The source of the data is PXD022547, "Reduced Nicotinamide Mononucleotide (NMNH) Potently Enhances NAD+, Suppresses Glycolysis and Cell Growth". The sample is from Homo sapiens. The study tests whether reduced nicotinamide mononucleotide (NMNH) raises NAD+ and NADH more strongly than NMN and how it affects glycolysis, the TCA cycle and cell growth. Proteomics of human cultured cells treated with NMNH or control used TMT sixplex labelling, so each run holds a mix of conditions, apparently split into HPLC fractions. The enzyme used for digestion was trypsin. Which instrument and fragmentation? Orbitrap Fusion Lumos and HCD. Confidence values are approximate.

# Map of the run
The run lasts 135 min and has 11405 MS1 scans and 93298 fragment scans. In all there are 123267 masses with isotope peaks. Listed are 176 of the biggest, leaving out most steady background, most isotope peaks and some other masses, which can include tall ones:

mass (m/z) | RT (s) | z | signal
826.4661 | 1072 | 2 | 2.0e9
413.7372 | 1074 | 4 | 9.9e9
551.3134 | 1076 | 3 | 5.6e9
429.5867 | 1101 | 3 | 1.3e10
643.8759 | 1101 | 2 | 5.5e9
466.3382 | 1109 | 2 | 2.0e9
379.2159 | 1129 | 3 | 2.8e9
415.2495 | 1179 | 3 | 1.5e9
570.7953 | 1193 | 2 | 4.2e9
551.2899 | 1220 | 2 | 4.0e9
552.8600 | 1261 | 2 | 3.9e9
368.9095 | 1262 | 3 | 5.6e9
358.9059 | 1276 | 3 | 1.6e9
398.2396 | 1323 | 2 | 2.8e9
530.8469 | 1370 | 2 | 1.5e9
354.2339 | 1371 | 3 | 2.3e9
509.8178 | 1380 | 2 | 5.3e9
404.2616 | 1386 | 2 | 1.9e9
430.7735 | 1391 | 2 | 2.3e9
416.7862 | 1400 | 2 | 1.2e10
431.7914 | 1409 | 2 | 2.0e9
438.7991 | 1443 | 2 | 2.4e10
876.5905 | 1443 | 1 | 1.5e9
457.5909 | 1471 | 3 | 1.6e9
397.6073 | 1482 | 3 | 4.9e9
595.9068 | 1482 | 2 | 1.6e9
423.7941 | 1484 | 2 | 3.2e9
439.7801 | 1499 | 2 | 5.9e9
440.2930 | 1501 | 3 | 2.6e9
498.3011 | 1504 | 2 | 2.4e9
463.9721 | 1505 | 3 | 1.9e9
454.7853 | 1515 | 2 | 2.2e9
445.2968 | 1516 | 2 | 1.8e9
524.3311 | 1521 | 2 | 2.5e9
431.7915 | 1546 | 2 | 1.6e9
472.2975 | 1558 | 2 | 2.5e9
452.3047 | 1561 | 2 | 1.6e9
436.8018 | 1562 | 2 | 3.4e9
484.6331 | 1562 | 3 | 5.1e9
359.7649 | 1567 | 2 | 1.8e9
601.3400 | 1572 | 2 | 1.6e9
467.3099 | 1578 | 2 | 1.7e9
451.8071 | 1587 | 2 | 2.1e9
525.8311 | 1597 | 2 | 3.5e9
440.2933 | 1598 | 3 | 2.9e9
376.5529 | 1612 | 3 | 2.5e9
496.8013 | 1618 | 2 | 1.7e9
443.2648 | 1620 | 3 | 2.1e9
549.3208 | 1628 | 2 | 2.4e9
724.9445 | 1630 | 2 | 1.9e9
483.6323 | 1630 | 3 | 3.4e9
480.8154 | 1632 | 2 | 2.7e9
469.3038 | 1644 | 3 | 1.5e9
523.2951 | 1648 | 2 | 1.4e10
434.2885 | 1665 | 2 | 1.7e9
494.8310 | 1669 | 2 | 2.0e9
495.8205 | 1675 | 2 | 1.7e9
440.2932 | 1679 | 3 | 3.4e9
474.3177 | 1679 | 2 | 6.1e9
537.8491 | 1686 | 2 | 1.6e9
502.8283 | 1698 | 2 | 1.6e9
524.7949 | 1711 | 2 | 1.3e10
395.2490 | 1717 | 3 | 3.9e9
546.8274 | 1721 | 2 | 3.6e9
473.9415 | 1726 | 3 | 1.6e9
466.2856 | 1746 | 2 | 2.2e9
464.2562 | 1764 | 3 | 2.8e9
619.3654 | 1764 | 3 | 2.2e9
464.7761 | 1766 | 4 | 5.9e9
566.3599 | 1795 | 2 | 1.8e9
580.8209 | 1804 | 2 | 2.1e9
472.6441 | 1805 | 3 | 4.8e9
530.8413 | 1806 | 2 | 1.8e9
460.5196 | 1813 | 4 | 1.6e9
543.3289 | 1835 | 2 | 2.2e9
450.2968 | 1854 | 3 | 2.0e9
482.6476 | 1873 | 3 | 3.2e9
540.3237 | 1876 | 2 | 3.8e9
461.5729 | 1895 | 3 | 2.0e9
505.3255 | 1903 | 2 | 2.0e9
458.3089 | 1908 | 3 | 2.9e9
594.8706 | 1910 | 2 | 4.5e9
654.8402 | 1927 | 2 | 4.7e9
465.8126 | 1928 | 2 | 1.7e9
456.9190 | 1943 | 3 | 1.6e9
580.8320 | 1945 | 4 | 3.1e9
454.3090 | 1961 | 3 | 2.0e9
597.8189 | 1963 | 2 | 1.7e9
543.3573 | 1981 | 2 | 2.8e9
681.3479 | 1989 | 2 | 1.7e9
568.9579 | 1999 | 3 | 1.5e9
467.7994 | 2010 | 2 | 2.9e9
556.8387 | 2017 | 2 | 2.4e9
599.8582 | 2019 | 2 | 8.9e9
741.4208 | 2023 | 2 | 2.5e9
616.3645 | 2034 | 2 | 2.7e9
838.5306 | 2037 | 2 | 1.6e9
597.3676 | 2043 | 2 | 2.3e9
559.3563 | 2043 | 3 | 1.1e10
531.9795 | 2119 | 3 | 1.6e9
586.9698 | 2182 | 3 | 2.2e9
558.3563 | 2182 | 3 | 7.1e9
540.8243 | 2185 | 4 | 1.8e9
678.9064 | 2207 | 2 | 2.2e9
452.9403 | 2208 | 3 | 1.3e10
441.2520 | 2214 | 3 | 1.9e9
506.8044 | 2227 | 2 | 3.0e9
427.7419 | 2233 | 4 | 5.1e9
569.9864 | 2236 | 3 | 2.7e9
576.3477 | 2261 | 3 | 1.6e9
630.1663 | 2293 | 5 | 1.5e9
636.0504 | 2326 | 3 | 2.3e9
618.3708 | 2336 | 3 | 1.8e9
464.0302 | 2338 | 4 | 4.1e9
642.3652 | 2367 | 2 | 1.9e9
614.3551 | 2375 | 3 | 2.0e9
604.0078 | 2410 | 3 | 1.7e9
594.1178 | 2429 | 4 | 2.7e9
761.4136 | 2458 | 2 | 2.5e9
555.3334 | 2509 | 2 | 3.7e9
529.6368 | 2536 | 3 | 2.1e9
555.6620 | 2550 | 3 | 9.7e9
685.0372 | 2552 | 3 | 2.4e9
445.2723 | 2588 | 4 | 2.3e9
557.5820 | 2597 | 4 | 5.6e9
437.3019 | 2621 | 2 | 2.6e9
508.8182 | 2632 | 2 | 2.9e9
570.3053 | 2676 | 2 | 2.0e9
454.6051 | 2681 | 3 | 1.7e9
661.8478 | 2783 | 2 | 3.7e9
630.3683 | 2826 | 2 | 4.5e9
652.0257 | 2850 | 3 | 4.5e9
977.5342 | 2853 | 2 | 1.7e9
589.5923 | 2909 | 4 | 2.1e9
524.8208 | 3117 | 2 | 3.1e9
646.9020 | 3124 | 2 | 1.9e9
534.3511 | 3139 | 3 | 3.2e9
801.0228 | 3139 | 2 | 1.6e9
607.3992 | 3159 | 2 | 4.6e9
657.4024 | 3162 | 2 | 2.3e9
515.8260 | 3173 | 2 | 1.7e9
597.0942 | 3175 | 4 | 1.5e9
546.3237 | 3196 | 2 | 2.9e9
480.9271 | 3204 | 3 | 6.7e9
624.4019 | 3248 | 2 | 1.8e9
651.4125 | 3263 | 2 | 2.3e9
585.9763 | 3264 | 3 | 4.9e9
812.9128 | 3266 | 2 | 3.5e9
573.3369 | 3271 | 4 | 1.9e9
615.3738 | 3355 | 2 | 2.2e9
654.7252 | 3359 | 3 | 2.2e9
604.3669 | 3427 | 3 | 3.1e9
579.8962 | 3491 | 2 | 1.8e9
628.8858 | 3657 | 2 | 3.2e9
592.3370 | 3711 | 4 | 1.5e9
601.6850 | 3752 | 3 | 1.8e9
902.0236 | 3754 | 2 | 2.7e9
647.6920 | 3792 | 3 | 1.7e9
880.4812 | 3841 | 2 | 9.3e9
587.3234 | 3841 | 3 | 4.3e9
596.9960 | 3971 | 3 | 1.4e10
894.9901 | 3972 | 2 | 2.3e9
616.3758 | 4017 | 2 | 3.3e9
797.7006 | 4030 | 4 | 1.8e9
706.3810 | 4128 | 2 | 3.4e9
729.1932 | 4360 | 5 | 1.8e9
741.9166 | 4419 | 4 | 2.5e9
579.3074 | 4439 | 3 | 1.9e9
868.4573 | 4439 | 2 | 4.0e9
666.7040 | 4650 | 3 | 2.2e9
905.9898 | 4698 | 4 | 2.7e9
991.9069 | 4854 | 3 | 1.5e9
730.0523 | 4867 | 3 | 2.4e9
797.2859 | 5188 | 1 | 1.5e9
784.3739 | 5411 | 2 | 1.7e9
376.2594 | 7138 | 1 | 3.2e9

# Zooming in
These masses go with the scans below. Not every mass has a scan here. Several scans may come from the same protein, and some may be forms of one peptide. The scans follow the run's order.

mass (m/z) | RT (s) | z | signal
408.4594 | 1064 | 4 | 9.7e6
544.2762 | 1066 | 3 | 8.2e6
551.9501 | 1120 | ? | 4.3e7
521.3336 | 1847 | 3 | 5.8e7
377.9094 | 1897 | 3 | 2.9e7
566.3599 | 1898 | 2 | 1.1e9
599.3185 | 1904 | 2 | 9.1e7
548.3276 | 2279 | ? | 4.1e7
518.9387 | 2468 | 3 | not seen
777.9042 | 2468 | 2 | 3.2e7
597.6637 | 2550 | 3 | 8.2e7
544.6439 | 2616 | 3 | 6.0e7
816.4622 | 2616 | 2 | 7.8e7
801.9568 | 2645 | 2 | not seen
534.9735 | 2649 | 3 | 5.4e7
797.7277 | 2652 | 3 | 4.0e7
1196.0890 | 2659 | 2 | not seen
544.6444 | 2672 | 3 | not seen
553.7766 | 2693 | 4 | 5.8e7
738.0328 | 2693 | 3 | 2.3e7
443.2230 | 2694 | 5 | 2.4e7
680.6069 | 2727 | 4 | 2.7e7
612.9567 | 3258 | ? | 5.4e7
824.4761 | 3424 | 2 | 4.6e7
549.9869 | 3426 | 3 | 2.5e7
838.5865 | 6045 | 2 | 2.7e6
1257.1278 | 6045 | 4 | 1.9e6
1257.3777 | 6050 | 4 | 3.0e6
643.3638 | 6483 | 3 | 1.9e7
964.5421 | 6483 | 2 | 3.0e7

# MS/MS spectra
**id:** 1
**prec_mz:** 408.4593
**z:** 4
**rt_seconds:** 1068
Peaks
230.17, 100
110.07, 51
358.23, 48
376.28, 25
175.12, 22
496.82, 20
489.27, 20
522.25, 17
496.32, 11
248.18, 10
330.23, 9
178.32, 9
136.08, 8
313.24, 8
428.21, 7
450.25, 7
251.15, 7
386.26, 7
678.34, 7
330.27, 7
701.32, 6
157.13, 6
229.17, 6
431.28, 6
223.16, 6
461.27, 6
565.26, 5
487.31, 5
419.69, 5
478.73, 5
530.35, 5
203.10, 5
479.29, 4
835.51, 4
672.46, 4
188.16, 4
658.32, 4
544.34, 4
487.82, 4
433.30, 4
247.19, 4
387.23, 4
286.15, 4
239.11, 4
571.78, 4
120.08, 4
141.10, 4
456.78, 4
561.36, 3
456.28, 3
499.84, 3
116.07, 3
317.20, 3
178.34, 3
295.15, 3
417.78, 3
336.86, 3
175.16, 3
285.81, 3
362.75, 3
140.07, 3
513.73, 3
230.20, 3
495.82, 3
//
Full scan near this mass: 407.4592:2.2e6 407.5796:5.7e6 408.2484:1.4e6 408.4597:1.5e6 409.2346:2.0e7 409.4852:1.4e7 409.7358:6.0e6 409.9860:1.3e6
Interpretation: [+229.1629]-QMVSTHEERER 99%
Protein: CWF19-like protein 2 (CWF19L2, Q2TBE0)
Peak identities:
| m/z | ion |
|---|---|
| 230.17 | tag ion |
| 110.07 | imm. H |
| 358.23 | b1 |
| 175.12 | y1 |
| 489.27 | b2 |
| 522.25 | y8 2+ |
| 330.23 | a1 |
| 428.21 | y6 2+ |
| 701.32 | y5-NH3 |
| 461.27 | a2 |
| 419.69 | y6-NH3 2+ |
| 478.73 | y7 2+ |
| 286.15 | y2-H2O |
| 571.78 | y9 2+ |
| 295.15 | y4 2+ |
| 285.81 | y6 3+ |
| 513.73 | y8-NH3 2+ |

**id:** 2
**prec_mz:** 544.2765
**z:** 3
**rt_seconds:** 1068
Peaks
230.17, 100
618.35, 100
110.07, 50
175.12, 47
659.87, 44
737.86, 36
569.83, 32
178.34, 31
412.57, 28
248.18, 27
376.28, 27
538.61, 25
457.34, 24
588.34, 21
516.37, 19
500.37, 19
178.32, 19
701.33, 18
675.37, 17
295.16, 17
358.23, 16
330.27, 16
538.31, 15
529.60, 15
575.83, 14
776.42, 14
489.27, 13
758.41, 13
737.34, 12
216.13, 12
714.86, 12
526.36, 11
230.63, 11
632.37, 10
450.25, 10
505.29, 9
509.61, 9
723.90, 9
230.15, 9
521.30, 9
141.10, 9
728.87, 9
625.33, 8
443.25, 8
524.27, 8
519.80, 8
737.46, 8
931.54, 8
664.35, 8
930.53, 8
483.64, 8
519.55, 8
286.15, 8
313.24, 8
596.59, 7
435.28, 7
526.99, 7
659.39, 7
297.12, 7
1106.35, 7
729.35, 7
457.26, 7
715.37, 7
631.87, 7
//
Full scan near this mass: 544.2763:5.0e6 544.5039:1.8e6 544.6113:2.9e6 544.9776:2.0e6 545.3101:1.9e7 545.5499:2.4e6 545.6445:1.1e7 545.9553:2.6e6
The same neutral mass as scan 1, in a different charge state and at about the same time. Recurring here: scan 1's b1, b2, y1 and y4 2+.
Interpretation: [+229.1629]-QMVSTHEERER 99%
Protein: CWF19-like protein 2 (CWF19L2, Q2TBE0)
Peak identities:
| m/z | ion |
|---|---|
| 230.17 | tag ion |
| 110.07 | imm. H |
| 175.12 | y1 |
| 538.61 | precursor-NH3 3+ |
| 588.34 | b3 |
| 701.33 | y5-NH3 |
| 675.37 | b4 |
| 295.16 | y4 2+ |
| 358.23 | b1 |
| 776.42 | b5 |
| 489.27 | b2 |
| 758.41 | b5-H2O |
| 230.63 | y3 2+ |
| 286.15 | y2-H2O |

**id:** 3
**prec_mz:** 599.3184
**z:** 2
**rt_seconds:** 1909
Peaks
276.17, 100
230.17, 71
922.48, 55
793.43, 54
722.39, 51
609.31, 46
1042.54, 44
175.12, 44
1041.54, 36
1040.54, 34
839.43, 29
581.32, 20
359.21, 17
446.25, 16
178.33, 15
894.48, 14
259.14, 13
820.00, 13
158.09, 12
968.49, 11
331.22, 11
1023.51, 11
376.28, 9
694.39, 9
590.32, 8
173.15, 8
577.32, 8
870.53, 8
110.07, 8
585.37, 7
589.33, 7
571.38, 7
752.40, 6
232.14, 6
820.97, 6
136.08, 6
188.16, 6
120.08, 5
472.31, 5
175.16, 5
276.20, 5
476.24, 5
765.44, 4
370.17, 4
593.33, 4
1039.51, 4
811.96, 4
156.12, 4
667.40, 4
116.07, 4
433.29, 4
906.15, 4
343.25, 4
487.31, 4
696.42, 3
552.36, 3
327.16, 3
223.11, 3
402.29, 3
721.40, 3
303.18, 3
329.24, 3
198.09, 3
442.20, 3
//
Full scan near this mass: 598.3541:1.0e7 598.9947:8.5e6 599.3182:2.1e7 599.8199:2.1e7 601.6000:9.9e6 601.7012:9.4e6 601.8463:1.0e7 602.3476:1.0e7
Interpretation: [+229.1629]-ESYLAETR 99%
Protein: Myopalladin (MYPN, Q86TC9)
Peak identities:
| m/z | ion |
|---|---|
| 276.17 | y2 |
| 230.17 | tag ion |
| 922.48 | b6 |
| 793.43 | b5 |
| 722.39 | b4 |
| 609.31 | b3 |
| 175.12 | y1 |
| 839.43 | y7 |
| 359.21 | b1 |
| 446.25 | b2 |
| 894.48 | a6 |
| 259.14 | y2-NH3 |
| 158.09 | y1-NH3 |
| 331.22 | a1 |
| 1023.51 | b7 |
| 590.32 | precursor-H2O 2+ |
| 589.33 | y5 |
| 752.40 | y6 |
| 136.08 | imm. Y |
| 476.24 | y4 |
| 765.44 | a5 |

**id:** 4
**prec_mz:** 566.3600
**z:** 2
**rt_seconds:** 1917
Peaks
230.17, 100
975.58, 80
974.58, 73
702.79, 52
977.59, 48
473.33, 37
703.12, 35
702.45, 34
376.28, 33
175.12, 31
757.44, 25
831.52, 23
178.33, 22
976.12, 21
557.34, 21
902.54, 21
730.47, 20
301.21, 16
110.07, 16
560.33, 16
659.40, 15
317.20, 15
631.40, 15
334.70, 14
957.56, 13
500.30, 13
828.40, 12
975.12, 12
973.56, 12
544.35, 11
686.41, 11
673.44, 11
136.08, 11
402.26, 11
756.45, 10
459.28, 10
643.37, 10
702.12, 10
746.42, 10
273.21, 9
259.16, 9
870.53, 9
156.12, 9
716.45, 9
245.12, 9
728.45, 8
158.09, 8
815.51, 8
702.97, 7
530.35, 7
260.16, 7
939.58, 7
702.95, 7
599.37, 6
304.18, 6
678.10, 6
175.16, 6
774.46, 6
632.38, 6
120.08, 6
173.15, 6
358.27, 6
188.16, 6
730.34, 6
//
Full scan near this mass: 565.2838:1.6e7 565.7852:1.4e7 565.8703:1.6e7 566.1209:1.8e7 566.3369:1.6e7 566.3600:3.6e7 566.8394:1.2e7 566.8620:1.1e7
Interpretation: [+229.1629]-SVGSVPK[+229.1629] 90%
Protein: Cytospin-A (SPECC1L, Q69YQ0)
Peak identities:
| m/z | ion |
|---|---|
| 230.17 | tag ion |
| 473.33 | y2 |
| 376.28 | y1 |
| 560.33 | b4 |
| 659.40 | b5 |
| 317.20 | b1 |
| 631.40 | a5 |
| 756.45 | b6 |
| 716.45 | y5 |
| 358.27 | y1-H2O |

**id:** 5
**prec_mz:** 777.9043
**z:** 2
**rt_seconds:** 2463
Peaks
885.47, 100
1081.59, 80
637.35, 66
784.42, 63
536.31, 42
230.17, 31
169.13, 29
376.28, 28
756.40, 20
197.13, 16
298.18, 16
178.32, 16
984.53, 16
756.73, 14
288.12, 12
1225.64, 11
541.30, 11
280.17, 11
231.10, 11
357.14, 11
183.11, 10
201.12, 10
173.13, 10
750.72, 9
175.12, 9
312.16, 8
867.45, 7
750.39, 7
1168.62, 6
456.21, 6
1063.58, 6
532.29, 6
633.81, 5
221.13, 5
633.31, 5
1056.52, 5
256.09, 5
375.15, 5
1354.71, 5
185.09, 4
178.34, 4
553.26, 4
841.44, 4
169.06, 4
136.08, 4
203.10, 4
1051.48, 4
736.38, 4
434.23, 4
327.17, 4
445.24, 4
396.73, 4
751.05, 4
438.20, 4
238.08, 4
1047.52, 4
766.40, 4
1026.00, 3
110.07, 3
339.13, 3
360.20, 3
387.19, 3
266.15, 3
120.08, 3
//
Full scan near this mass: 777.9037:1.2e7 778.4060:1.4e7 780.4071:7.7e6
Interpretation: VTEGSPVTFTC[+57.0215]K[+229.1629] 99%
Protein: Myopalladin (MYPN, Q86TC9)
Peak identities:
| m/z | ion |
|---|---|
| 885.47 | y5 |
| 1081.59 | y7 |
| 637.35 | y3 |
| 784.42 | y4 |
| 536.31 | y2 |
| 230.17 | tag ion |
| 169.13 | PV-CO internal |
| 376.28 | y1 |
| 197.13 | PV internal |
| 298.18 | PVT internal |
| 984.53 | y6 |
| 288.12 | TEG internal |
| 1225.64 | y9 |
| 541.30 | y7 2+ |
| 280.17 | PVT-H2O internal |
| 231.10 | TE internal |
| 183.11 | b2-H2O |
| 201.12 | b2 |
| 173.13 | a2 |
| 312.16 | b3-H2O |
| 867.45 | y5-H2O |
| 1168.62 | y8 |
| 456.21 | b5-H2O |
| 1063.58 | y7-H2O |
| 532.29 | y7-H2O 2+ |
| 375.15 | TEGS internal |
| 185.09 | SP internal |
| 553.26 | b6-H2O |
| 203.10 | TE-CO internal |
| 445.24 | PVTF internal |
| 766.40 | y4-H2O |
| 387.19 | b4 |
| 120.08 | imm. F |

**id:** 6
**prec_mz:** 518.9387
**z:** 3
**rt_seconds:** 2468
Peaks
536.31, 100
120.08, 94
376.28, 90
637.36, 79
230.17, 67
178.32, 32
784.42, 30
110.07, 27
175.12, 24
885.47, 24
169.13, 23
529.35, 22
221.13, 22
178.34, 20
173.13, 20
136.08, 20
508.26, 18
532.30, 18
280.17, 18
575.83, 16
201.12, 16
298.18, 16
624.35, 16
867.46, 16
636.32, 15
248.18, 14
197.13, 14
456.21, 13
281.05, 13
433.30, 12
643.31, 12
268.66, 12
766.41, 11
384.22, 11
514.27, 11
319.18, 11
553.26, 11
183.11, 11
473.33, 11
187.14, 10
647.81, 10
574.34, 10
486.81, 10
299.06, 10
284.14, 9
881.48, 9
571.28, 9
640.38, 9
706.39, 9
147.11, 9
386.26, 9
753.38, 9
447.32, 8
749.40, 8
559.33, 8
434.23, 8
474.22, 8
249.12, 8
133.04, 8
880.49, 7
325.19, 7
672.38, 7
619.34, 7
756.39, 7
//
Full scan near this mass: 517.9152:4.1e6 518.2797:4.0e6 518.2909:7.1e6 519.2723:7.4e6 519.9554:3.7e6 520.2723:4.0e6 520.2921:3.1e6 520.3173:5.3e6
The same neutral mass as scan 5, in a different charge state and at about the same time. The peaks in common include scan 5's b2, y1, y2, y3, y4 and y5.
Interpretation: VTEGSPVTFTC[+57.0215]K[+229.1629] 99%
Protein: Myopalladin (MYPN, Q86TC9)
Peak identities:
| m/z | ion |
|---|---|
| 536.31 | y2 |
| 120.08 | imm. F |
| 376.28 | y1 |
| 637.36 | y3 |
| 230.17 | tag ion |
| 784.42 | y4 |
| 885.47 | y5 |
| 169.13 | PV-CO internal |
| 221.13 | TF-CO internal |
| 173.13 | a2 |
| 532.30 | y7-H2O 2+ |
| 280.17 | PVT-H2O internal |
| 201.12 | b2 |
| 298.18 | PVT internal |
| 867.46 | y5-H2O |
| 197.13 | PV internal |
| 456.21 | b5-H2O |
| 268.66 | y2 2+ |
| 766.41 | y4-H2O |
| 319.18 | y3 2+ |
| 553.26 | b6-H2O |
| 183.11 | b2-H2O |
| 571.28 | b6 |
| 753.38 | b8-H2O |
| 434.23 | y5-H2O 2+ |
| 474.22 | b5 |
| 249.12 | TF internal |
| 133.04 | imm. C(cam) |
| 619.34 | y3-H2O |

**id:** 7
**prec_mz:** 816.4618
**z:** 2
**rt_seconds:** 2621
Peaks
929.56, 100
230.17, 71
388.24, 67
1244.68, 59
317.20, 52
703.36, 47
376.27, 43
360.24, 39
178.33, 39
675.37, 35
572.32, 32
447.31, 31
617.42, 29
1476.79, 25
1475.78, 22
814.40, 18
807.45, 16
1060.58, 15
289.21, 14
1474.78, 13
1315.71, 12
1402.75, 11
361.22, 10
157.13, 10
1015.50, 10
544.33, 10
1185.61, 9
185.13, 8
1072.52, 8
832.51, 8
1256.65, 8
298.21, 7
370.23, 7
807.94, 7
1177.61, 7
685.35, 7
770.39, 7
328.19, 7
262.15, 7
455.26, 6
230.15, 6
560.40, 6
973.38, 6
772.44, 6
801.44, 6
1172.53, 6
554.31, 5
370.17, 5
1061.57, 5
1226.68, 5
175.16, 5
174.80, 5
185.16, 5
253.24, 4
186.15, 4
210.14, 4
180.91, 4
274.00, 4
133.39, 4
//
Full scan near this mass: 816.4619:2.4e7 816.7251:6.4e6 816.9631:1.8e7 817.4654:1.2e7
Interpretation: [+229.1629]-SAPSMPSQGLAK[+229.1629] 99%
Protein: Myopalladin (MYPN, Q86TC9)
Peak identities:
| m/z | ion |
|---|---|
| 929.56 | y7 |
| 230.17 | tag ion |
| 388.24 | b2 |
| 1244.68 | y10 |
| 317.20 | b1 |
| 703.36 | b5 |
| 376.27 | y1 |
| 360.24 | a2 |
| 675.37 | a5 |
| 572.32 | b4 |
| 447.31 | y2 |
| 617.42 | y4 |
| 807.45 | precursor-H2O 2+ |
| 1060.58 | y8 |
| 289.21 | a1 |
| 1315.71 | y11 |
| 157.13 | LA-CO internal |
| 1015.50 | b8 |
| 544.33 | a4 |
| 1185.61 | b10 |
| 185.13 | LA internal |
| 1072.52 | b9 |
| 832.51 | y6 |
| 1256.65 | b11 |
| 370.23 | b2-H2O |
| 807.94 | precursor-NH3 2+ |
| 685.35 | b5-H2O |
| 560.40 | y3 |
| 554.31 | b4-H2O |
| 370.17 | PSQG internal |
| 1226.68 | y10-H2O |

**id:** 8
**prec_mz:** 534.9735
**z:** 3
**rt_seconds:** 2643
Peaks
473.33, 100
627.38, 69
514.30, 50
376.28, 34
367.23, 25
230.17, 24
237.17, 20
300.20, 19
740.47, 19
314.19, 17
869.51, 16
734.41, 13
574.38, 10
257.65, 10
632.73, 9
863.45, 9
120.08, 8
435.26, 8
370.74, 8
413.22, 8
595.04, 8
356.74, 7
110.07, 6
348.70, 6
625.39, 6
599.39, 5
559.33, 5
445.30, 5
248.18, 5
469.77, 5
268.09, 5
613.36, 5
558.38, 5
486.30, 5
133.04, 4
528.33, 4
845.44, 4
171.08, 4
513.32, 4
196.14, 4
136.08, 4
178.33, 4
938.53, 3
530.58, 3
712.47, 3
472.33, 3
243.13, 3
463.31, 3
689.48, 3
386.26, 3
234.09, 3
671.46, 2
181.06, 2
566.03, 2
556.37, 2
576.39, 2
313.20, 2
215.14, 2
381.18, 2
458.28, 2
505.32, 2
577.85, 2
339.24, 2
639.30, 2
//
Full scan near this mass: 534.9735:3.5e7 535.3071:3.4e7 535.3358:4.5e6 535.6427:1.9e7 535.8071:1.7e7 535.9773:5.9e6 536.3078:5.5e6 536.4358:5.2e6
Interpretation: [+229.1629]-HFLIEC[+57.0215]TPK[+229.1629] 99%
Protein: Tensin-3 (TNS3, Q68CZ2)
Peak identities:
| m/z | ion |
|---|---|
| 473.33 | y2 |
| 627.38 | b3 |
| 514.30 | b2 |
| 376.28 | y1 |
| 367.23 | b1 |
| 230.17 | tag ion |
| 237.17 | y2 2+ |
| 740.47 | b4 |
| 314.19 | b3 2+ |
| 869.51 | b5 |
| 734.41 | y4 |
| 574.38 | y3 |
| 257.65 | b2 2+ |
| 863.45 | y5 |
| 120.08 | imm. F |
| 435.26 | b5 2+ |
| 370.74 | b4 2+ |
| 110.07 | imm. H |
| 599.39 | a3 |
| 486.30 | a2 |
| 133.04 | imm. C(cam) |
| 845.44 | y5-H2O |
| 712.47 | a4 |
| 243.13 | IE internal |
| 556.37 | y3-H2O |
| 215.14 | IE-CO internal |
| 339.24 | a1 |

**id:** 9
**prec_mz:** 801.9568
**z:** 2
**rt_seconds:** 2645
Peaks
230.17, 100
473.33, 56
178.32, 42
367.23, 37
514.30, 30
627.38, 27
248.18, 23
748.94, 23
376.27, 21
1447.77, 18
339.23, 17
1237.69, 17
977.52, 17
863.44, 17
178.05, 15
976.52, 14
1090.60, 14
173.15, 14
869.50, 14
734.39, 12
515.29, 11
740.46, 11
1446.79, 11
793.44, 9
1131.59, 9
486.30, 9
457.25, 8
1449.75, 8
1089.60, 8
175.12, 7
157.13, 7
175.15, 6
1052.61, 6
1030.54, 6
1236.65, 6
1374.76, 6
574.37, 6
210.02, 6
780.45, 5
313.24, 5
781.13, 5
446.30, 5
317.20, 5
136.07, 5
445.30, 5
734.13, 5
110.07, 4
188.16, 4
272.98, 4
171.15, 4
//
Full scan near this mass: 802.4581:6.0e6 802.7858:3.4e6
The same neutral mass as scan 8, in a different charge state and at about the same time. Recurring here: that scan's b3, b4, b5, y1, y2, y3, y4 and y5.
Interpretation: [+229.1629]-HFLIEC[+57.0215]TPK[+229.1629] 99%
Protein: Tensin-3 (TNS3, Q68CZ2)
Peak identities:
| m/z | ion |
|---|---|
| 230.17 | tag ion |
| 473.33 | y2 |
| 367.23 | b1 |
| 514.30 | b2 |
| 627.38 | b3 |
| 376.27 | y1 |
| 339.23 | a1 |
| 977.52 | y6 13C |
| 863.44 | y5 |
| 976.52 | y6 |
| 869.50 | b5 |
| 734.39 | y4 |
| 740.46 | b4 |
| 793.44 | precursor-NH3 2+ |
| 486.30 | a2 |
| 1089.60 | y7 |
| 574.37 | y3 |
| 110.07 | imm. H |

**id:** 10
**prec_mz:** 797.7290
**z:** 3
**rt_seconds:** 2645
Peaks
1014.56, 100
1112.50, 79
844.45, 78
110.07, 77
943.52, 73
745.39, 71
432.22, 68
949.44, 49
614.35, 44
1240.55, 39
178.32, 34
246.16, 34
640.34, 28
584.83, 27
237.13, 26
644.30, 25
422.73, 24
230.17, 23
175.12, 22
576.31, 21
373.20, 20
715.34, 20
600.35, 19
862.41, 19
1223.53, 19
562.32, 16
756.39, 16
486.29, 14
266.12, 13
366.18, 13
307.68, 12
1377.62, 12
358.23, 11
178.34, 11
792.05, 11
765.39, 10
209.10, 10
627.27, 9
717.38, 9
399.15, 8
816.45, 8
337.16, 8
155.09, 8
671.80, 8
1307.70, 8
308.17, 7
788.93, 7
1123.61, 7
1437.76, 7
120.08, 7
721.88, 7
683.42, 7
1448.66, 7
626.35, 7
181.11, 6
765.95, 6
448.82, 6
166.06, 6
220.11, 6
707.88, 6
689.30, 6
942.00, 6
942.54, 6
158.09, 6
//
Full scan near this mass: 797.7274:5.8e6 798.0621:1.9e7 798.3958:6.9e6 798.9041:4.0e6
Interpretation: [+229.1629]-QQQMVVAHQYSFAPDGEAR 99%
Protein: Tensin-3 (TNS3, Q68CZ2)
Peak identities:
| m/z | ion |
|---|---|
| 1014.56 | b7 |
| 1112.50 | y10 |
| 844.45 | b5 |
| 110.07 | imm. H |
| 943.52 | b6 |
| 745.39 | b4 |
| 432.22 | y4 |
| 949.44 | y9 |
| 614.35 | b3 |
| 1240.55 | y11 |
| 246.16 | y2 |
| 640.34 | b9 2+ |
| 644.30 | y6 |
| 230.17 | tag ion |
| 175.12 | y1 |
| 576.31 | b8 2+ |
| 715.34 | y7 |
| 862.41 | y8 |
| 1223.53 | y11-NH3 |
| 756.39 | b11-H2O 2+ |
| 486.29 | b2 |
| 266.12 | HQ internal |
| 1377.62 | y12 |
| 358.23 | b1 |
| 792.05 | precursor-NH3 3+ |
| 765.39 | b11 2+ |
| 209.10 | AH internal |
| 627.27 | y6-NH3 |
| 399.15 | PDGE internal |
| 337.16 | AHQ internal |
| 308.17 | VAH internal |
| 120.08 | imm. F |
| 721.88 | b10 2+ |
| 1448.66 | y13 |
| 181.11 | AH-CO internal |
| 158.09 | y1-NH3 |

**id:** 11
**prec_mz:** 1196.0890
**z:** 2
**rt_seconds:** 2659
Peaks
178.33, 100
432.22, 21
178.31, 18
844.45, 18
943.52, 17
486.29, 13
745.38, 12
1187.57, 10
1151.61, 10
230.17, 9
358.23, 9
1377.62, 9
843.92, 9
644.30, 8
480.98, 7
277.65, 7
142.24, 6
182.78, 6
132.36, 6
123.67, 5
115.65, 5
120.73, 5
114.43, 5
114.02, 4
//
Same neutral mass as scan 10, in a different charge state and at about the same time. The peaks in common include that scan's b1, b2, b4, b5, b6, y4, y6 and y12.
Interpretation: [+229.1629]-QQQMVVAHQYSFAPDGEAR 99%
Protein: Tensin-3 (TNS3, Q68CZ2)
Peak identities:
| m/z | ion |
|---|---|
| 432.22 | y4 |
| 844.45 | b5 |
| 943.52 | b6 |
| 486.29 | b2 |
| 745.38 | b4 |
| 1187.57 | precursor-NH3 2+ |
| 1151.61 | b8 |
| 230.17 | tag ion |
| 358.23 | b1 |
| 1377.62 | y12 |
| 644.30 | y6 |

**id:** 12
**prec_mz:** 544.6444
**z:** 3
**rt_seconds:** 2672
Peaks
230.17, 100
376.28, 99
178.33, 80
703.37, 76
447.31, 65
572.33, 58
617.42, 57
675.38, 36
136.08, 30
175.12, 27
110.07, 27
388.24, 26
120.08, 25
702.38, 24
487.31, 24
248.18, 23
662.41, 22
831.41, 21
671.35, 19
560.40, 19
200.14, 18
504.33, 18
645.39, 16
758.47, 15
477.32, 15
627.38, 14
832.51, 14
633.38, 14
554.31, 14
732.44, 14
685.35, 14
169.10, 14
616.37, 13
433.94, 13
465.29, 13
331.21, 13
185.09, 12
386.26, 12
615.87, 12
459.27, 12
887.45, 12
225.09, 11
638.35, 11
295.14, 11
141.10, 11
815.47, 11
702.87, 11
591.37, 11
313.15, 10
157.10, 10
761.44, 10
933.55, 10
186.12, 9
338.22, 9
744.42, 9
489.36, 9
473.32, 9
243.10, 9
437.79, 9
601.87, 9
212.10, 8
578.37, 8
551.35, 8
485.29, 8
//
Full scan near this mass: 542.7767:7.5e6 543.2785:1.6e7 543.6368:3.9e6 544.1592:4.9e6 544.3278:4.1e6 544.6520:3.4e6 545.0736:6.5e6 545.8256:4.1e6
The same neutral mass as scan 7, at another charge. The peaks in common include that scan's b2, b4, b5, y1, y2, y3, y4 and y6.
Interpretation: [+229.1629]-SAPSMPSQGLAK[+229.1629] 99%
Protein: Myopalladin (MYPN, Q86TC9)
Peak identities:
| m/z | ion |
|---|---|
| 230.17 | tag ion |
| 376.28 | y1 |
| 703.37 | b5 |
| 447.31 | y2 |
| 572.33 | b4 |
| 617.42 | y4 |
| 388.24 | b2 |
| 560.40 | y3 |
| 832.51 | y6 |
| 554.31 | b4-H2O |
| 685.35 | b5-H2O |
| 465.29 | y7 2+ |
| 887.45 | b7 |
| 295.14 | PSQ-H2O internal |
| 313.15 | PSQ internal |
| 485.29 | b3 |

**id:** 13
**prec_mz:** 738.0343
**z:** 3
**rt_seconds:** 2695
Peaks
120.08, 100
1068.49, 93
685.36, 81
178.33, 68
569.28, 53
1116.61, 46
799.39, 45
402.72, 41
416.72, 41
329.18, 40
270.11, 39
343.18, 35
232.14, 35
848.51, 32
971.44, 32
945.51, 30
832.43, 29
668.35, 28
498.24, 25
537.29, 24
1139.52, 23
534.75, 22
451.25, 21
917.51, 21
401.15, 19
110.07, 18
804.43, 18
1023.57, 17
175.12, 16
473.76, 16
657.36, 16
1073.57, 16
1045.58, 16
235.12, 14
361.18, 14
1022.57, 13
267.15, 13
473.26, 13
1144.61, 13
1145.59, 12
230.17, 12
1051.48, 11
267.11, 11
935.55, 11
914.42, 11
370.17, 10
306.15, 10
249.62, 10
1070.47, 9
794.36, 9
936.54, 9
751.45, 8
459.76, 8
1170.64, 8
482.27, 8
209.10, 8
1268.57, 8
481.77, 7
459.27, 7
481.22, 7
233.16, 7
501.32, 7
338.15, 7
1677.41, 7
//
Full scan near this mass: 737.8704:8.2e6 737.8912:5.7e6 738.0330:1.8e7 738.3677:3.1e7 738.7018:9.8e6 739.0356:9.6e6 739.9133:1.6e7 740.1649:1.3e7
Interpretation: FFRPHFLQAPGDMVAHEGR 99%
Protein: Myopalladin (MYPN, Q86TC9)
Peak identities:
| m/z | ion |
|---|---|
| 120.08 | imm. F |
| 1068.49 | y10 |
| 685.36 | b5 |
| 569.28 | y5 |
| 1116.61 | a9 |
| 799.39 | y7 |
| 416.72 | b6 2+ |
| 270.11 | PGD internal |
| 343.18 | b5 2+ |
| 232.14 | y2 |
| 971.44 | y9 |
| 945.51 | b7 |
| 832.43 | b6 |
| 668.35 | y6 |
| 498.24 | y4 |
| 537.29 | b8 2+ |
| 1139.52 | y11 |
| 534.75 | y10 2+ |
| 451.25 | b3 |
| 917.51 | a7 |
| 401.15 | PGDM internal |
| 110.07 | imm. H |
| 804.43 | a6 |
| 175.12 | y1 |
| 657.36 | a5 |
| 1073.57 | b8 |
| 1045.58 | a8 |
| 235.12 | PH internal |
| 361.18 | y3 |
| 267.15 | a2 |
| 473.26 | b7 2+ |
| 1144.61 | b9 |
| 267.11 | HE internal |
| 914.42 | y8 |
| 249.62 | y4 2+ |
| 209.10 | AH internal |
| 481.22 | y4-NH3 |
| 338.15 | AHE internal |

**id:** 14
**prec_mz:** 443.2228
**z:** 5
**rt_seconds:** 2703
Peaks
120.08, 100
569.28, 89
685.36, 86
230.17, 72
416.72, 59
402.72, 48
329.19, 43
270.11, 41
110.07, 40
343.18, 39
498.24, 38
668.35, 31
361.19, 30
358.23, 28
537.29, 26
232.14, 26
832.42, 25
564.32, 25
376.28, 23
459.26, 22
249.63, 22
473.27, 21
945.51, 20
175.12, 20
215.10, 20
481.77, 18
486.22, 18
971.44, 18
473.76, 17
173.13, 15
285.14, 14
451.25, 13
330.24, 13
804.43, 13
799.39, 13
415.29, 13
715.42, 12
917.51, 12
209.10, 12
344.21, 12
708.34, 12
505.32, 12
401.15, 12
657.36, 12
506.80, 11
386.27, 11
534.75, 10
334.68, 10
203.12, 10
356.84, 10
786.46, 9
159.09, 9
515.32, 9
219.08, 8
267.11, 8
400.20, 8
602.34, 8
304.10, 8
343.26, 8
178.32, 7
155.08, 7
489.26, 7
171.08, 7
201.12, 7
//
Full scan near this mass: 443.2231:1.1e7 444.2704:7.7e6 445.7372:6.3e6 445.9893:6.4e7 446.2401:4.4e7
The same neutral mass as scan 13, at another charge and at about the same time. The peaks in common include scan 13's y3, y4, y4 2+, y5, y6, y7, y9 and y10 2+.
Interpretation: FFRPHFLQAPGDMVAHEGR 99%
Protein: Myopalladin (MYPN, Q86TC9)
Peak identities:
| m/z | ion |
|---|---|
| 120.08 | imm. F |
| 569.28 | y5 |
| 685.36 | b5 |
| 416.72 | b6 2+ |
| 270.11 | PGD internal |
| 110.07 | imm. H |
| 343.18 | b5 2+ |
| 498.24 | y4 |
| 668.35 | y6 |
| 361.19 | y3 |
| 537.29 | b8 2+ |
| 232.14 | y2 |
| 832.42 | b6 |
| 249.63 | y4 2+ |
| 945.51 | b7 |
| 175.12 | y1 |
| 486.22 | y9 2+ |
| 971.44 | y9 |
| 285.14 | y5 2+ |
| 451.25 | b3 |
| 804.43 | a6 |
| 799.39 | y7 |
| 917.51 | a7 |
| 209.10 | AH internal |
| 401.15 | PGDM internal |
| 657.36 | a5 |
| 534.75 | y10 2+ |
| 334.68 | y6 2+ |
| 356.84 | y10 3+ |
| 267.11 | HE internal |
| 400.20 | y7 2+ |
| 304.10 | GDM internal |
| 155.08 | PG internal |

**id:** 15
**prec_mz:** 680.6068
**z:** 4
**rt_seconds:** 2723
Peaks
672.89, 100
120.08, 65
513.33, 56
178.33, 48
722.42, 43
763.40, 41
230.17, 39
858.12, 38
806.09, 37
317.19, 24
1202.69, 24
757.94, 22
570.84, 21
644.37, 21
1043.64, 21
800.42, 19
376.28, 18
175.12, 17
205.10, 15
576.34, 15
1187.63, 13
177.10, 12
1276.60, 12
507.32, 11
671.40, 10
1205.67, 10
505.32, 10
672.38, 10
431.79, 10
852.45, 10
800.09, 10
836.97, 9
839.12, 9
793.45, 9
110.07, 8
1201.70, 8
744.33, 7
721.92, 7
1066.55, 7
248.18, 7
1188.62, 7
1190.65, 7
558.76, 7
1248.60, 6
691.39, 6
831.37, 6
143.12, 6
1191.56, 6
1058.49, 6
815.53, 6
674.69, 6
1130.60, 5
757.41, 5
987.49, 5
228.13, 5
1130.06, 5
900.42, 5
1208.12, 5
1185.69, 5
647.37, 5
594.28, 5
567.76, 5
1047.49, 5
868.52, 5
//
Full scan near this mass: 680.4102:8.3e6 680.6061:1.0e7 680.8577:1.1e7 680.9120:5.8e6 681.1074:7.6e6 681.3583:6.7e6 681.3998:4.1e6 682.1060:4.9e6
Interpretation: FGVQSERQDSAAVGFDYK[+229.1629]EK[+229.1629] 99%
Protein: Src substrate cortactin (CTTN, Q14247)
Peak identities:
| m/z | ion |
|---|---|
| 672.89 | y7 2+ |
| 120.08 | imm. F |
| 513.33 | y4 2+ |
| 722.42 | y8 2+ |
| 763.40 | y16 3+ |
| 230.17 | tag ion |
| 858.12 | y19 3+ |
| 806.09 | y17 3+ |
| 757.94 | y9 2+ |
| 570.84 | y5 2+ |
| 644.37 | y6 2+ |
| 376.28 | y1 |
| 205.10 | b2 |
| 177.10 | a2 |
| 1276.60 | b12 |
| 505.32 | y2 |
| 431.79 | y3 2+ |
| 836.97 | y11 2+ |
| 839.12 | y18 3+ |
| 793.45 | y10 2+ |
| 558.76 | b10-H2O 2+ |
| 1248.60 | a12 |
| 691.39 | y14 3+ |
| 228.13 | VQ internal |
| 594.28 | b11-H2O 2+ |
| 567.76 | b10 2+ |
| 1047.49 | b9 |

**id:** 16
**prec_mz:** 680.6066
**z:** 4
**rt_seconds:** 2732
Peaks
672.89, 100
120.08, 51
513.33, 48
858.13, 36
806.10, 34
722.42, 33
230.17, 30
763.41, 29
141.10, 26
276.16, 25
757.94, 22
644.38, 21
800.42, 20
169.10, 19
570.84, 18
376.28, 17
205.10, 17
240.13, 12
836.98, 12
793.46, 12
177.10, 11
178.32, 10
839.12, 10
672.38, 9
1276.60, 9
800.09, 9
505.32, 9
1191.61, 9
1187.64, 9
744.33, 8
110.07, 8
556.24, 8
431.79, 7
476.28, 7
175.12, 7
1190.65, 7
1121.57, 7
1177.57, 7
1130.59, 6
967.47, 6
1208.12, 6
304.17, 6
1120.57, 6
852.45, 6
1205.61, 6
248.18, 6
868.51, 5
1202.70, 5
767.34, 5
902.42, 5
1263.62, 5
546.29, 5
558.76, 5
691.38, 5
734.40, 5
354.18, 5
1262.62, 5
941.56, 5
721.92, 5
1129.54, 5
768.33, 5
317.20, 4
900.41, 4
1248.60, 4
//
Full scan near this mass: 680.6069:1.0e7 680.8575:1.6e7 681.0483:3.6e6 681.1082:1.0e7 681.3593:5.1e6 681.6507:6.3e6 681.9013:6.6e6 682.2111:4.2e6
The same precursor as scan 15 and at about the same time. Shared peaks include scan 15's y9 2+, y10 2+, y11 2+, y14 3+, y16 3+, y17 3+, y18 3+ and y19 3+.
Interpretation: FGVQSERQDSAAVGFDYK[+229.1629]EK[+229.1629] 99%
Protein: Src substrate cortactin (CTTN, Q14247)
Peak identities:
| m/z | ion |
|---|---|
| 672.89 | y7 2+ |
| 120.08 | imm. F |
| 513.33 | y4 2+ |
| 858.13 | y19 3+ |
| 806.10 | y17 3+ |
| 722.42 | y8 2+ |
| 230.17 | tag ion |
| 763.41 | y16 3+ |
| 757.94 | y9 2+ |
| 644.38 | y6 2+ |
| 570.84 | y5 2+ |
| 376.28 | y1 |
| 205.10 | b2 |
| 836.98 | y11 2+ |
| 793.46 | y10 2+ |
| 177.10 | a2 |
| 839.12 | y18 3+ |
| 1276.60 | b12 |
| 505.32 | y2 |
| 431.79 | y3 2+ |
| 304.17 | b3 |
| 558.76 | b10-H2O 2+ |
| 691.38 | y14 3+ |
| 734.40 | y15 3+ |

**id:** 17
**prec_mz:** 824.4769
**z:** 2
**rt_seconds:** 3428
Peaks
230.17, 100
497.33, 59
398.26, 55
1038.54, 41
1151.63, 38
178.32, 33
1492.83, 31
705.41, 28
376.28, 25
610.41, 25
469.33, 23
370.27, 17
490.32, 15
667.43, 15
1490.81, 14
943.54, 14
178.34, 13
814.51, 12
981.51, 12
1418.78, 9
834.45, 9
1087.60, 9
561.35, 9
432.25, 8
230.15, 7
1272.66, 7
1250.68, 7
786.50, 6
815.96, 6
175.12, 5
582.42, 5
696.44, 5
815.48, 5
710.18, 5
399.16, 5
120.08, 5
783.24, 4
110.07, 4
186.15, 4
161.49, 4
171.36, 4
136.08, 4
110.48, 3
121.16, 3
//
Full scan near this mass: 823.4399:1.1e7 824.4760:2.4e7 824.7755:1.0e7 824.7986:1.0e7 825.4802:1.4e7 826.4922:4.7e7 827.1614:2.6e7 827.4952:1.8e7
Interpretation: [+229.1629]-PAVLGFEGSANK[+229.1629] 99%
Protein: tRNA N6-adenosine threonylcarbamoyltransferase (OSGEP, Q9NPF4)
Peak identities:
| m/z | ion |
|---|---|
| 230.17 | tag ion |
| 497.33 | b3 |
| 398.26 | b2 |
| 1038.54 | y8 |
| 1151.63 | y9 |
| 705.41 | y5 |
| 376.28 | y1 |
| 610.41 | b4 |
| 469.33 | a3 |
| 370.27 | a2 |
| 490.32 | y2 |
| 667.43 | b5 |
| 943.54 | b7 |
| 814.51 | b6 |
| 981.51 | y7 |
| 834.45 | y6 |
| 1087.60 | b9 |
| 561.35 | y3 |
| 1250.68 | y10 |
| 786.50 | a6 |
| 815.96 | precursor-NH3 2+ |
| 582.42 | a4 |
| 120.08 | imm. F |

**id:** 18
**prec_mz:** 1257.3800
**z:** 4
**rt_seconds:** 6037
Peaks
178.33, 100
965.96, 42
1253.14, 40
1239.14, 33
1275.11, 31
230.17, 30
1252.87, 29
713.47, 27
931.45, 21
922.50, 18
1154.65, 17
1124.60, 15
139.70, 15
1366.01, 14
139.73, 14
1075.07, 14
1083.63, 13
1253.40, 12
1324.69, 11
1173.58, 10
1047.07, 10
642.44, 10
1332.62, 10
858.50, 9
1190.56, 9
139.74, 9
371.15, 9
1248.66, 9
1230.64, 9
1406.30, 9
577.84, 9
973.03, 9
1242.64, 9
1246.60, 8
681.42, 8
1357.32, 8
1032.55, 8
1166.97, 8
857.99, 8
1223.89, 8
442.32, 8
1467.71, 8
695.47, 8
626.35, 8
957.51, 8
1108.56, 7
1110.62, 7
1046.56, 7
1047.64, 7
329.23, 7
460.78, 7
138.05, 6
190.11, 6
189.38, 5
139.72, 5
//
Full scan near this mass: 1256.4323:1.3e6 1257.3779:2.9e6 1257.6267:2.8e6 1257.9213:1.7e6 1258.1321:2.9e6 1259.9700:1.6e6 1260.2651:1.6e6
Interpretation: [+229.1629]-LQEESDLELAK[+229.1629]ETFGVNN[+0.9840]AVYGIDAMNPSSRDDFTEFGK[+229.1629] as its M+1 isotope 80%; none of these 20%
Protein: Eukaryotic translation initiation factor 3 subunit J (EIF3J, O75822), if the peptide is right
Peak identities:
| m/z | ion |
|---|---|
| 965.96 | y15 2+ |
| 1239.14 | b18 2+ |
| 1275.11 | y21 2+ |
| 230.17 | tag ion |
| 1252.87 | precursor-NH3 4+ |
| 931.45 | b6 |
| 922.50 | b12 2+ |
| 1124.60 | b16 2+ |
| 1075.07 | b15 2+ |
| 1173.58 | b8 |
| 1332.62 | y22 2+ |
| 1230.64 | b18-NH3 2+ |
| 973.03 | b13 2+ |
| 857.99 | b11 2+ |
| 1467.71 | y25 2+ |
| 957.51 | y6 |
| 1046.56 | b14 2+ |

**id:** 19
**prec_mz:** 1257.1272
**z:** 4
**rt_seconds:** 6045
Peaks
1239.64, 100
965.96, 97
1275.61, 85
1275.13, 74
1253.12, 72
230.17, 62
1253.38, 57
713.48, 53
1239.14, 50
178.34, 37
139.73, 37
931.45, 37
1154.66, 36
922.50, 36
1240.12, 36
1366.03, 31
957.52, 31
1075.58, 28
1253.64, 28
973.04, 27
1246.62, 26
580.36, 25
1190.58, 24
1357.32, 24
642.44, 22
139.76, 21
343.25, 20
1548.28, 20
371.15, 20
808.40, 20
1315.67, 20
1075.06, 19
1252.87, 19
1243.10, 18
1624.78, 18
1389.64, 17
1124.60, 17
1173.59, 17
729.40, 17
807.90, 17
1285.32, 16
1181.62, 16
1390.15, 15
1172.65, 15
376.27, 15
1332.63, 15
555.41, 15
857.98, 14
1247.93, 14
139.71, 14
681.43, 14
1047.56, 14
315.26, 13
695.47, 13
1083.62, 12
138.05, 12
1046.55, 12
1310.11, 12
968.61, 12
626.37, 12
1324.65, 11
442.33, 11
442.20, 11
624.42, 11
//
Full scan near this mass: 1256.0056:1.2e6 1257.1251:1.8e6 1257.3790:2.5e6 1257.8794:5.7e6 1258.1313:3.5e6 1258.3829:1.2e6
Interpretation: [+229.1629]-LQEESDLELAK[+229.1629]ETFGVNN[+0.9840]AVYGIDAMNPSSRDDFTEFGK[+229.1629] 85%; none of these 15%
Protein: Eukaryotic translation initiation factor 3 subunit J (EIF3J, O75822)
Peak identities:
| m/z | ion |
|---|---|
| 1239.64 | b18 2+ 13C |
| 965.96 | y15 2+ |
| 1275.13 | y21 2+ |
| 1253.12 | precursor-NH3 4+ 13C |
| 230.17 | tag ion |
| 1239.14 | b18 2+ |
| 931.45 | b6 |
| 922.50 | b12 2+ |
| 957.52 | y6 |
| 973.04 | b13 2+ |
| 580.36 | y3 |
| 343.25 | b1 |
| 1548.28 | b24 2+ |
| 808.40 | y12 2+ 13C |
| 1315.67 | b20-NH3 2+ |
| 1075.06 | b15 2+ |
| 1252.87 | precursor-NH3 4+ |
| 1389.64 | y23 2+ |
| 1124.60 | b16 2+ |
| 1173.59 | b8 |
| 729.40 | b4 |
| 807.90 | y12 2+ |
| 1181.62 | b17 2+ |
| 1172.65 | b17-H2O 2+ |
| 376.27 | y1 |
| 1332.63 | y22 2+ |
| 857.98 | b11 2+ |
| 315.26 | a1 |
| 1046.55 | b14 2+ |

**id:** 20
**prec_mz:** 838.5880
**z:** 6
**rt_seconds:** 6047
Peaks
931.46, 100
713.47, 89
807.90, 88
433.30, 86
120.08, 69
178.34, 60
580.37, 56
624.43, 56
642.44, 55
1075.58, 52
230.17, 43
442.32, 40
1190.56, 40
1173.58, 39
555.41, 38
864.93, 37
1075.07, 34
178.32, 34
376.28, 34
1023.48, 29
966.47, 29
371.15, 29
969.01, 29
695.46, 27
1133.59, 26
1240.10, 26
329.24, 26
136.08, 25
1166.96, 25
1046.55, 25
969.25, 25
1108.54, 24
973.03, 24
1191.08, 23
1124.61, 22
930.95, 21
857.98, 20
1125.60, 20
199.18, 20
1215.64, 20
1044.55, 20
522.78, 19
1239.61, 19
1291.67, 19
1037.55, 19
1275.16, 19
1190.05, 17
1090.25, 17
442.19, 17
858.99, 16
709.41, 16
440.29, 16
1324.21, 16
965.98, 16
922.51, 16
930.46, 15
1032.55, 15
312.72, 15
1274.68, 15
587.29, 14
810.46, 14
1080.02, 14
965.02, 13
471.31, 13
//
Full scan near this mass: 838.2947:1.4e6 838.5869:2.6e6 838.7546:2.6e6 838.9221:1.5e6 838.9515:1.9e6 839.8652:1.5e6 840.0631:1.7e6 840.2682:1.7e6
Interpretation: [+229.1629]-LQEESDLELAK[+229.1629]ETFGVN[+0.9840]NAVYGIDAMNPSSRDDFTEFGK[+229.1629] as its M+1 isotope 50%; [+229.1629]-LQEESDLELAK[+229.1629]ETFGVNN[+0.9840]AVYGIDAMNPSSRDDFTEFGK[+229.1629] as its M+1 isotope 40%
Protein: Eukaryotic translation initiation factor 3 subunit J (EIF3J, O75822)
Peak identities (first sequence):
| m/z | ion |
|---|---|
| 931.46 | b6 |
| 807.90 | y12 2+ |
| 433.30 | y2 |
| 120.08 | imm. F |
| 580.37 | y3 |
| 1075.58 | b15 2+ 13C |
| 230.17 | tag ion |
| 1190.56 | y19 2+ 13C |
| 1173.58 | b8 |
| 864.93 | y13 2+ |
| 1075.07 | b15 2+ |
| 376.28 | y1 |
| 1023.48 | y16 2+ |
| 966.47 | y15 2+ 13C |
| 136.08 | imm. Y |
| 1046.55 | b14 2+ |
| 1108.54 | y18 2+ |
| 973.03 | b13 2+ |
| 1124.61 | b16 2+ |
| 857.98 | b11 2+ |
| 1044.55 | b7 |
| 1239.61 | y20 2+ |
| 1037.55 | b14-H2O 2+ |
| 1190.05 | y19 2+ |
| 709.41 | y4 |
| 1324.21 | b20 2+ |
| 965.98 | y15 2+ |
| 922.51 | b12 2+ |
| 930.46 | y14 2+ |
| 1274.68 | b19 2+ |
| 810.46 | y5 |
| 1080.02 | y17 2+ |
| 471.31 | b2 |

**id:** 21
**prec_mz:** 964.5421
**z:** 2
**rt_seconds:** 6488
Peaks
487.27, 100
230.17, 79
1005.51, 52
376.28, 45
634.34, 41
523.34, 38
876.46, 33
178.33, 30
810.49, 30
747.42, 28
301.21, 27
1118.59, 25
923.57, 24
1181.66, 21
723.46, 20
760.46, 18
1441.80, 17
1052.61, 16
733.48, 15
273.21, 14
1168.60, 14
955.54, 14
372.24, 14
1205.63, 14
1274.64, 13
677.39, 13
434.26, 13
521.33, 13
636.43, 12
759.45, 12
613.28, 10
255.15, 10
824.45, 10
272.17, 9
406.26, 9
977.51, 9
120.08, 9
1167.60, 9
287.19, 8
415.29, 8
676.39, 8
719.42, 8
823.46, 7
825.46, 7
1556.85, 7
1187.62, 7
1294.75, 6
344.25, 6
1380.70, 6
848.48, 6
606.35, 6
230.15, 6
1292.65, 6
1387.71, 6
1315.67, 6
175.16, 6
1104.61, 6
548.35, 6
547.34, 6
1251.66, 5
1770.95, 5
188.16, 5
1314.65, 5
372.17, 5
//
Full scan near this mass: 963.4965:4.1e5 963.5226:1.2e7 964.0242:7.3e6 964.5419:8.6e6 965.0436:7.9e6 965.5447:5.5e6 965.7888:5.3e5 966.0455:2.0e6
Interpretation: [+229.1629]-AADFIEELSSLFK[+229.1629] 99%
Protein: Myopalladin (MYPN, Q86TC9)
Peak identities:
| m/z | ion |
|---|---|
| 487.27 | b3 |
| 230.17 | tag ion |
| 1005.51 | b7 |
| 376.28 | y1 |
| 634.34 | b4 |
| 523.34 | y2 |
| 876.46 | b6 |
| 810.49 | y5 |
| 747.42 | b5 |
| 301.21 | b1 |
| 1118.59 | b8 |
| 1181.66 | y8 |
| 723.46 | y4 |
| 1441.80 | y10 |
| 1052.61 | y7 |
| 273.21 | a1 |
| 955.54 | precursor-H2O 2+ |
| 372.24 | b2 |
| 1205.63 | b9 |
| 1274.64 | b10-H2O |
| 636.43 | y3 |
| 977.51 | a7 |
| 120.08 | imm. F |
| 719.42 | a5 |
| 1556.85 | y11 |
| 1187.62 | b9-H2O |
| 1294.75 | y9 |
| 344.25 | a2 |
| 1292.65 | b10 |
| 372.17 | IEE internal |
Likely also present: [+229.1629]-GFLEFVEDFIQVPR (2+, m/z 963.02): y2 272.17, b2 434.26, b3 547.34, b4 676.39, y6 759.45, b5 823.46

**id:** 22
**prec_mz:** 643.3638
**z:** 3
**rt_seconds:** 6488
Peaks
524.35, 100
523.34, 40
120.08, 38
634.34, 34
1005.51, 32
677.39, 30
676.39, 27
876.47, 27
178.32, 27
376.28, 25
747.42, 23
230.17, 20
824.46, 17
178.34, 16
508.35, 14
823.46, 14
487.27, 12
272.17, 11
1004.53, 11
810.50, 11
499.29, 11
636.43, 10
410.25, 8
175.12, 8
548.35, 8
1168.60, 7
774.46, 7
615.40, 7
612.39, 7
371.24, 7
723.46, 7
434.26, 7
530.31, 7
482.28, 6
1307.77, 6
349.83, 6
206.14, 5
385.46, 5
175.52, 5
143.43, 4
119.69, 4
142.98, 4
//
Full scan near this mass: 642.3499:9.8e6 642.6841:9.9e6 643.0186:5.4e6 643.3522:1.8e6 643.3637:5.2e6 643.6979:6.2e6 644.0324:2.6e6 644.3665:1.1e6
Same neutral mass as scan 21, at another charge and at about the same time. Recurring here: scan 21's b5, b6, b7, y1, y2, y3, y4 and y5.
Interpretation: [+229.1629]-AADFIEELSSLFK[+229.1629] 99%
Protein: Myopalladin (MYPN, Q86TC9)
Peak identities:
| m/z | ion |
|---|---|
| 523.34 | y2 |
| 120.08 | imm. F |
| 634.34 | b4 |
| 1005.51 | b7 |
| 876.47 | b6 |
| 376.28 | y1 |
| 747.42 | b5 |
| 230.17 | tag ion |
| 487.27 | b3 |
| 810.50 | y5 |
| 636.43 | y3 |
| 723.46 | y4 |

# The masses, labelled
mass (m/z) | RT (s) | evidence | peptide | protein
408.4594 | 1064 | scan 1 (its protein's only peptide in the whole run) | [+229.1629]-QMVSTHEERER | CWF19L2 (rests on one peptide)
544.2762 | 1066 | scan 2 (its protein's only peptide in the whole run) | [+229.1629]-QMVSTHEERER | CWF19L2 (rests on one peptide)
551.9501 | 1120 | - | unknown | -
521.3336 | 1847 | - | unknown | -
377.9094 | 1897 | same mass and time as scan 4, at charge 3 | [+229.1629]-SVGSVPK[+229.1629] | SPECC1L
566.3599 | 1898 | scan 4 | [+229.1629]-SVGSVPK[+229.1629] | SPECC1L
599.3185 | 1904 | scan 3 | [+229.1629]-ESYLAETR | MYPN
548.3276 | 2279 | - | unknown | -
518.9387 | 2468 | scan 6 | VTEGSPVTFTC[+57.0215]K[+229.1629] | MYPN
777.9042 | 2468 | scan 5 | VTEGSPVTFTC[+57.0215]K[+229.1629] | MYPN
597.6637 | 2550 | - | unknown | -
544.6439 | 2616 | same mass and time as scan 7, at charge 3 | [+229.1629]-SAPSMPSQGLAK[+229.1629] | MYPN
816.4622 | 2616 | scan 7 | [+229.1629]-SAPSMPSQGLAK[+229.1629] | MYPN
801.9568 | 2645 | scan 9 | [+229.1629]-HFLIEC[+57.0215]TPK[+229.1629] | TNS3
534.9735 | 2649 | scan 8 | [+229.1629]-HFLIEC[+57.0215]TPK[+229.1629] | TNS3
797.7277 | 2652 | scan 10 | [+229.1629]-QQQMVVAHQYSFAPDGEAR | TNS3
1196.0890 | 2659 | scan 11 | [+229.1629]-QQQMVVAHQYSFAPDGEAR | TNS3
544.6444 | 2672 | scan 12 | [+229.1629]-SAPSMPSQGLAK[+229.1629] | MYPN
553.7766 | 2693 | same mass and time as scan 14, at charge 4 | FFRPHFLQAPGDMVAHEGR | MYPN
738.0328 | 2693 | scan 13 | FFRPHFLQAPGDMVAHEGR | MYPN
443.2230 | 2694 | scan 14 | FFRPHFLQAPGDMVAHEGR | MYPN
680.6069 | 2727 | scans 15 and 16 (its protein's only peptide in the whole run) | FGVQSERQDSAAVGFDYK[+229.1629]EK[+229.1629] | CTTN (rests on one peptide)
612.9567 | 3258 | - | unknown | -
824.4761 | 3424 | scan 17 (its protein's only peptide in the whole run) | [+229.1629]-PAVLGFEGSANK[+229.1629] | OSGEP (rests on one peptide)
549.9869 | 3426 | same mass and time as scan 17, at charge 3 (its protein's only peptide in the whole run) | [+229.1629]-PAVLGFEGSANK[+229.1629] | OSGEP (rests on one peptide)
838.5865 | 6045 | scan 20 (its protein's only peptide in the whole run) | [+229.1629]-LQEESDLELAK[+229.1629]ETFGVN[+0.9840]NAVYGIDAMNPSSRDDFTEFGK[+229.1629] as its M+1 isotope (uncertain) | EIF3J (rests on one peptide)
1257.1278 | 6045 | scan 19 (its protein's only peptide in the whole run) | [+229.1629]-LQEESDLELAK[+229.1629]ETFGVNN[+0.9840]AVYGIDAMNPSSRDDFTEFGK[+229.1629] | EIF3J (rests on one peptide)
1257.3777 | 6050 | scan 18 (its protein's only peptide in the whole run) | [+229.1629]-LQEESDLELAK[+229.1629]ETFGVNN[+0.9840]AVYGIDAMNPSSRDDFTEFGK[+229.1629] as its M+1 isotope (uncertain) | EIF3J, if the peptide is right (rests on one peptide)
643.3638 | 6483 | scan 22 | [+229.1629]-AADFIEELSSLFK[+229.1629] | MYPN
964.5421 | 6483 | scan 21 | [+229.1629]-AADFIEELSSLFK[+229.1629] | MYPN

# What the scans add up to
- Scans 3, 5, 6, 7, 12, 13, 14, 21 and 22: 5 peptides of Myopalladin (MYPN, Q86TC9). These scans cover residues 18-25, 154-166, 851-862, 956-967 and 1070-1088 of its 1320 residues.
- Scans 8, 9, 10 and 11: 2 peptides of Tensin-3 (TNS3, Q68CZ2). These scans cover residues 592-610 and 1236-1244 of its 1445 residues.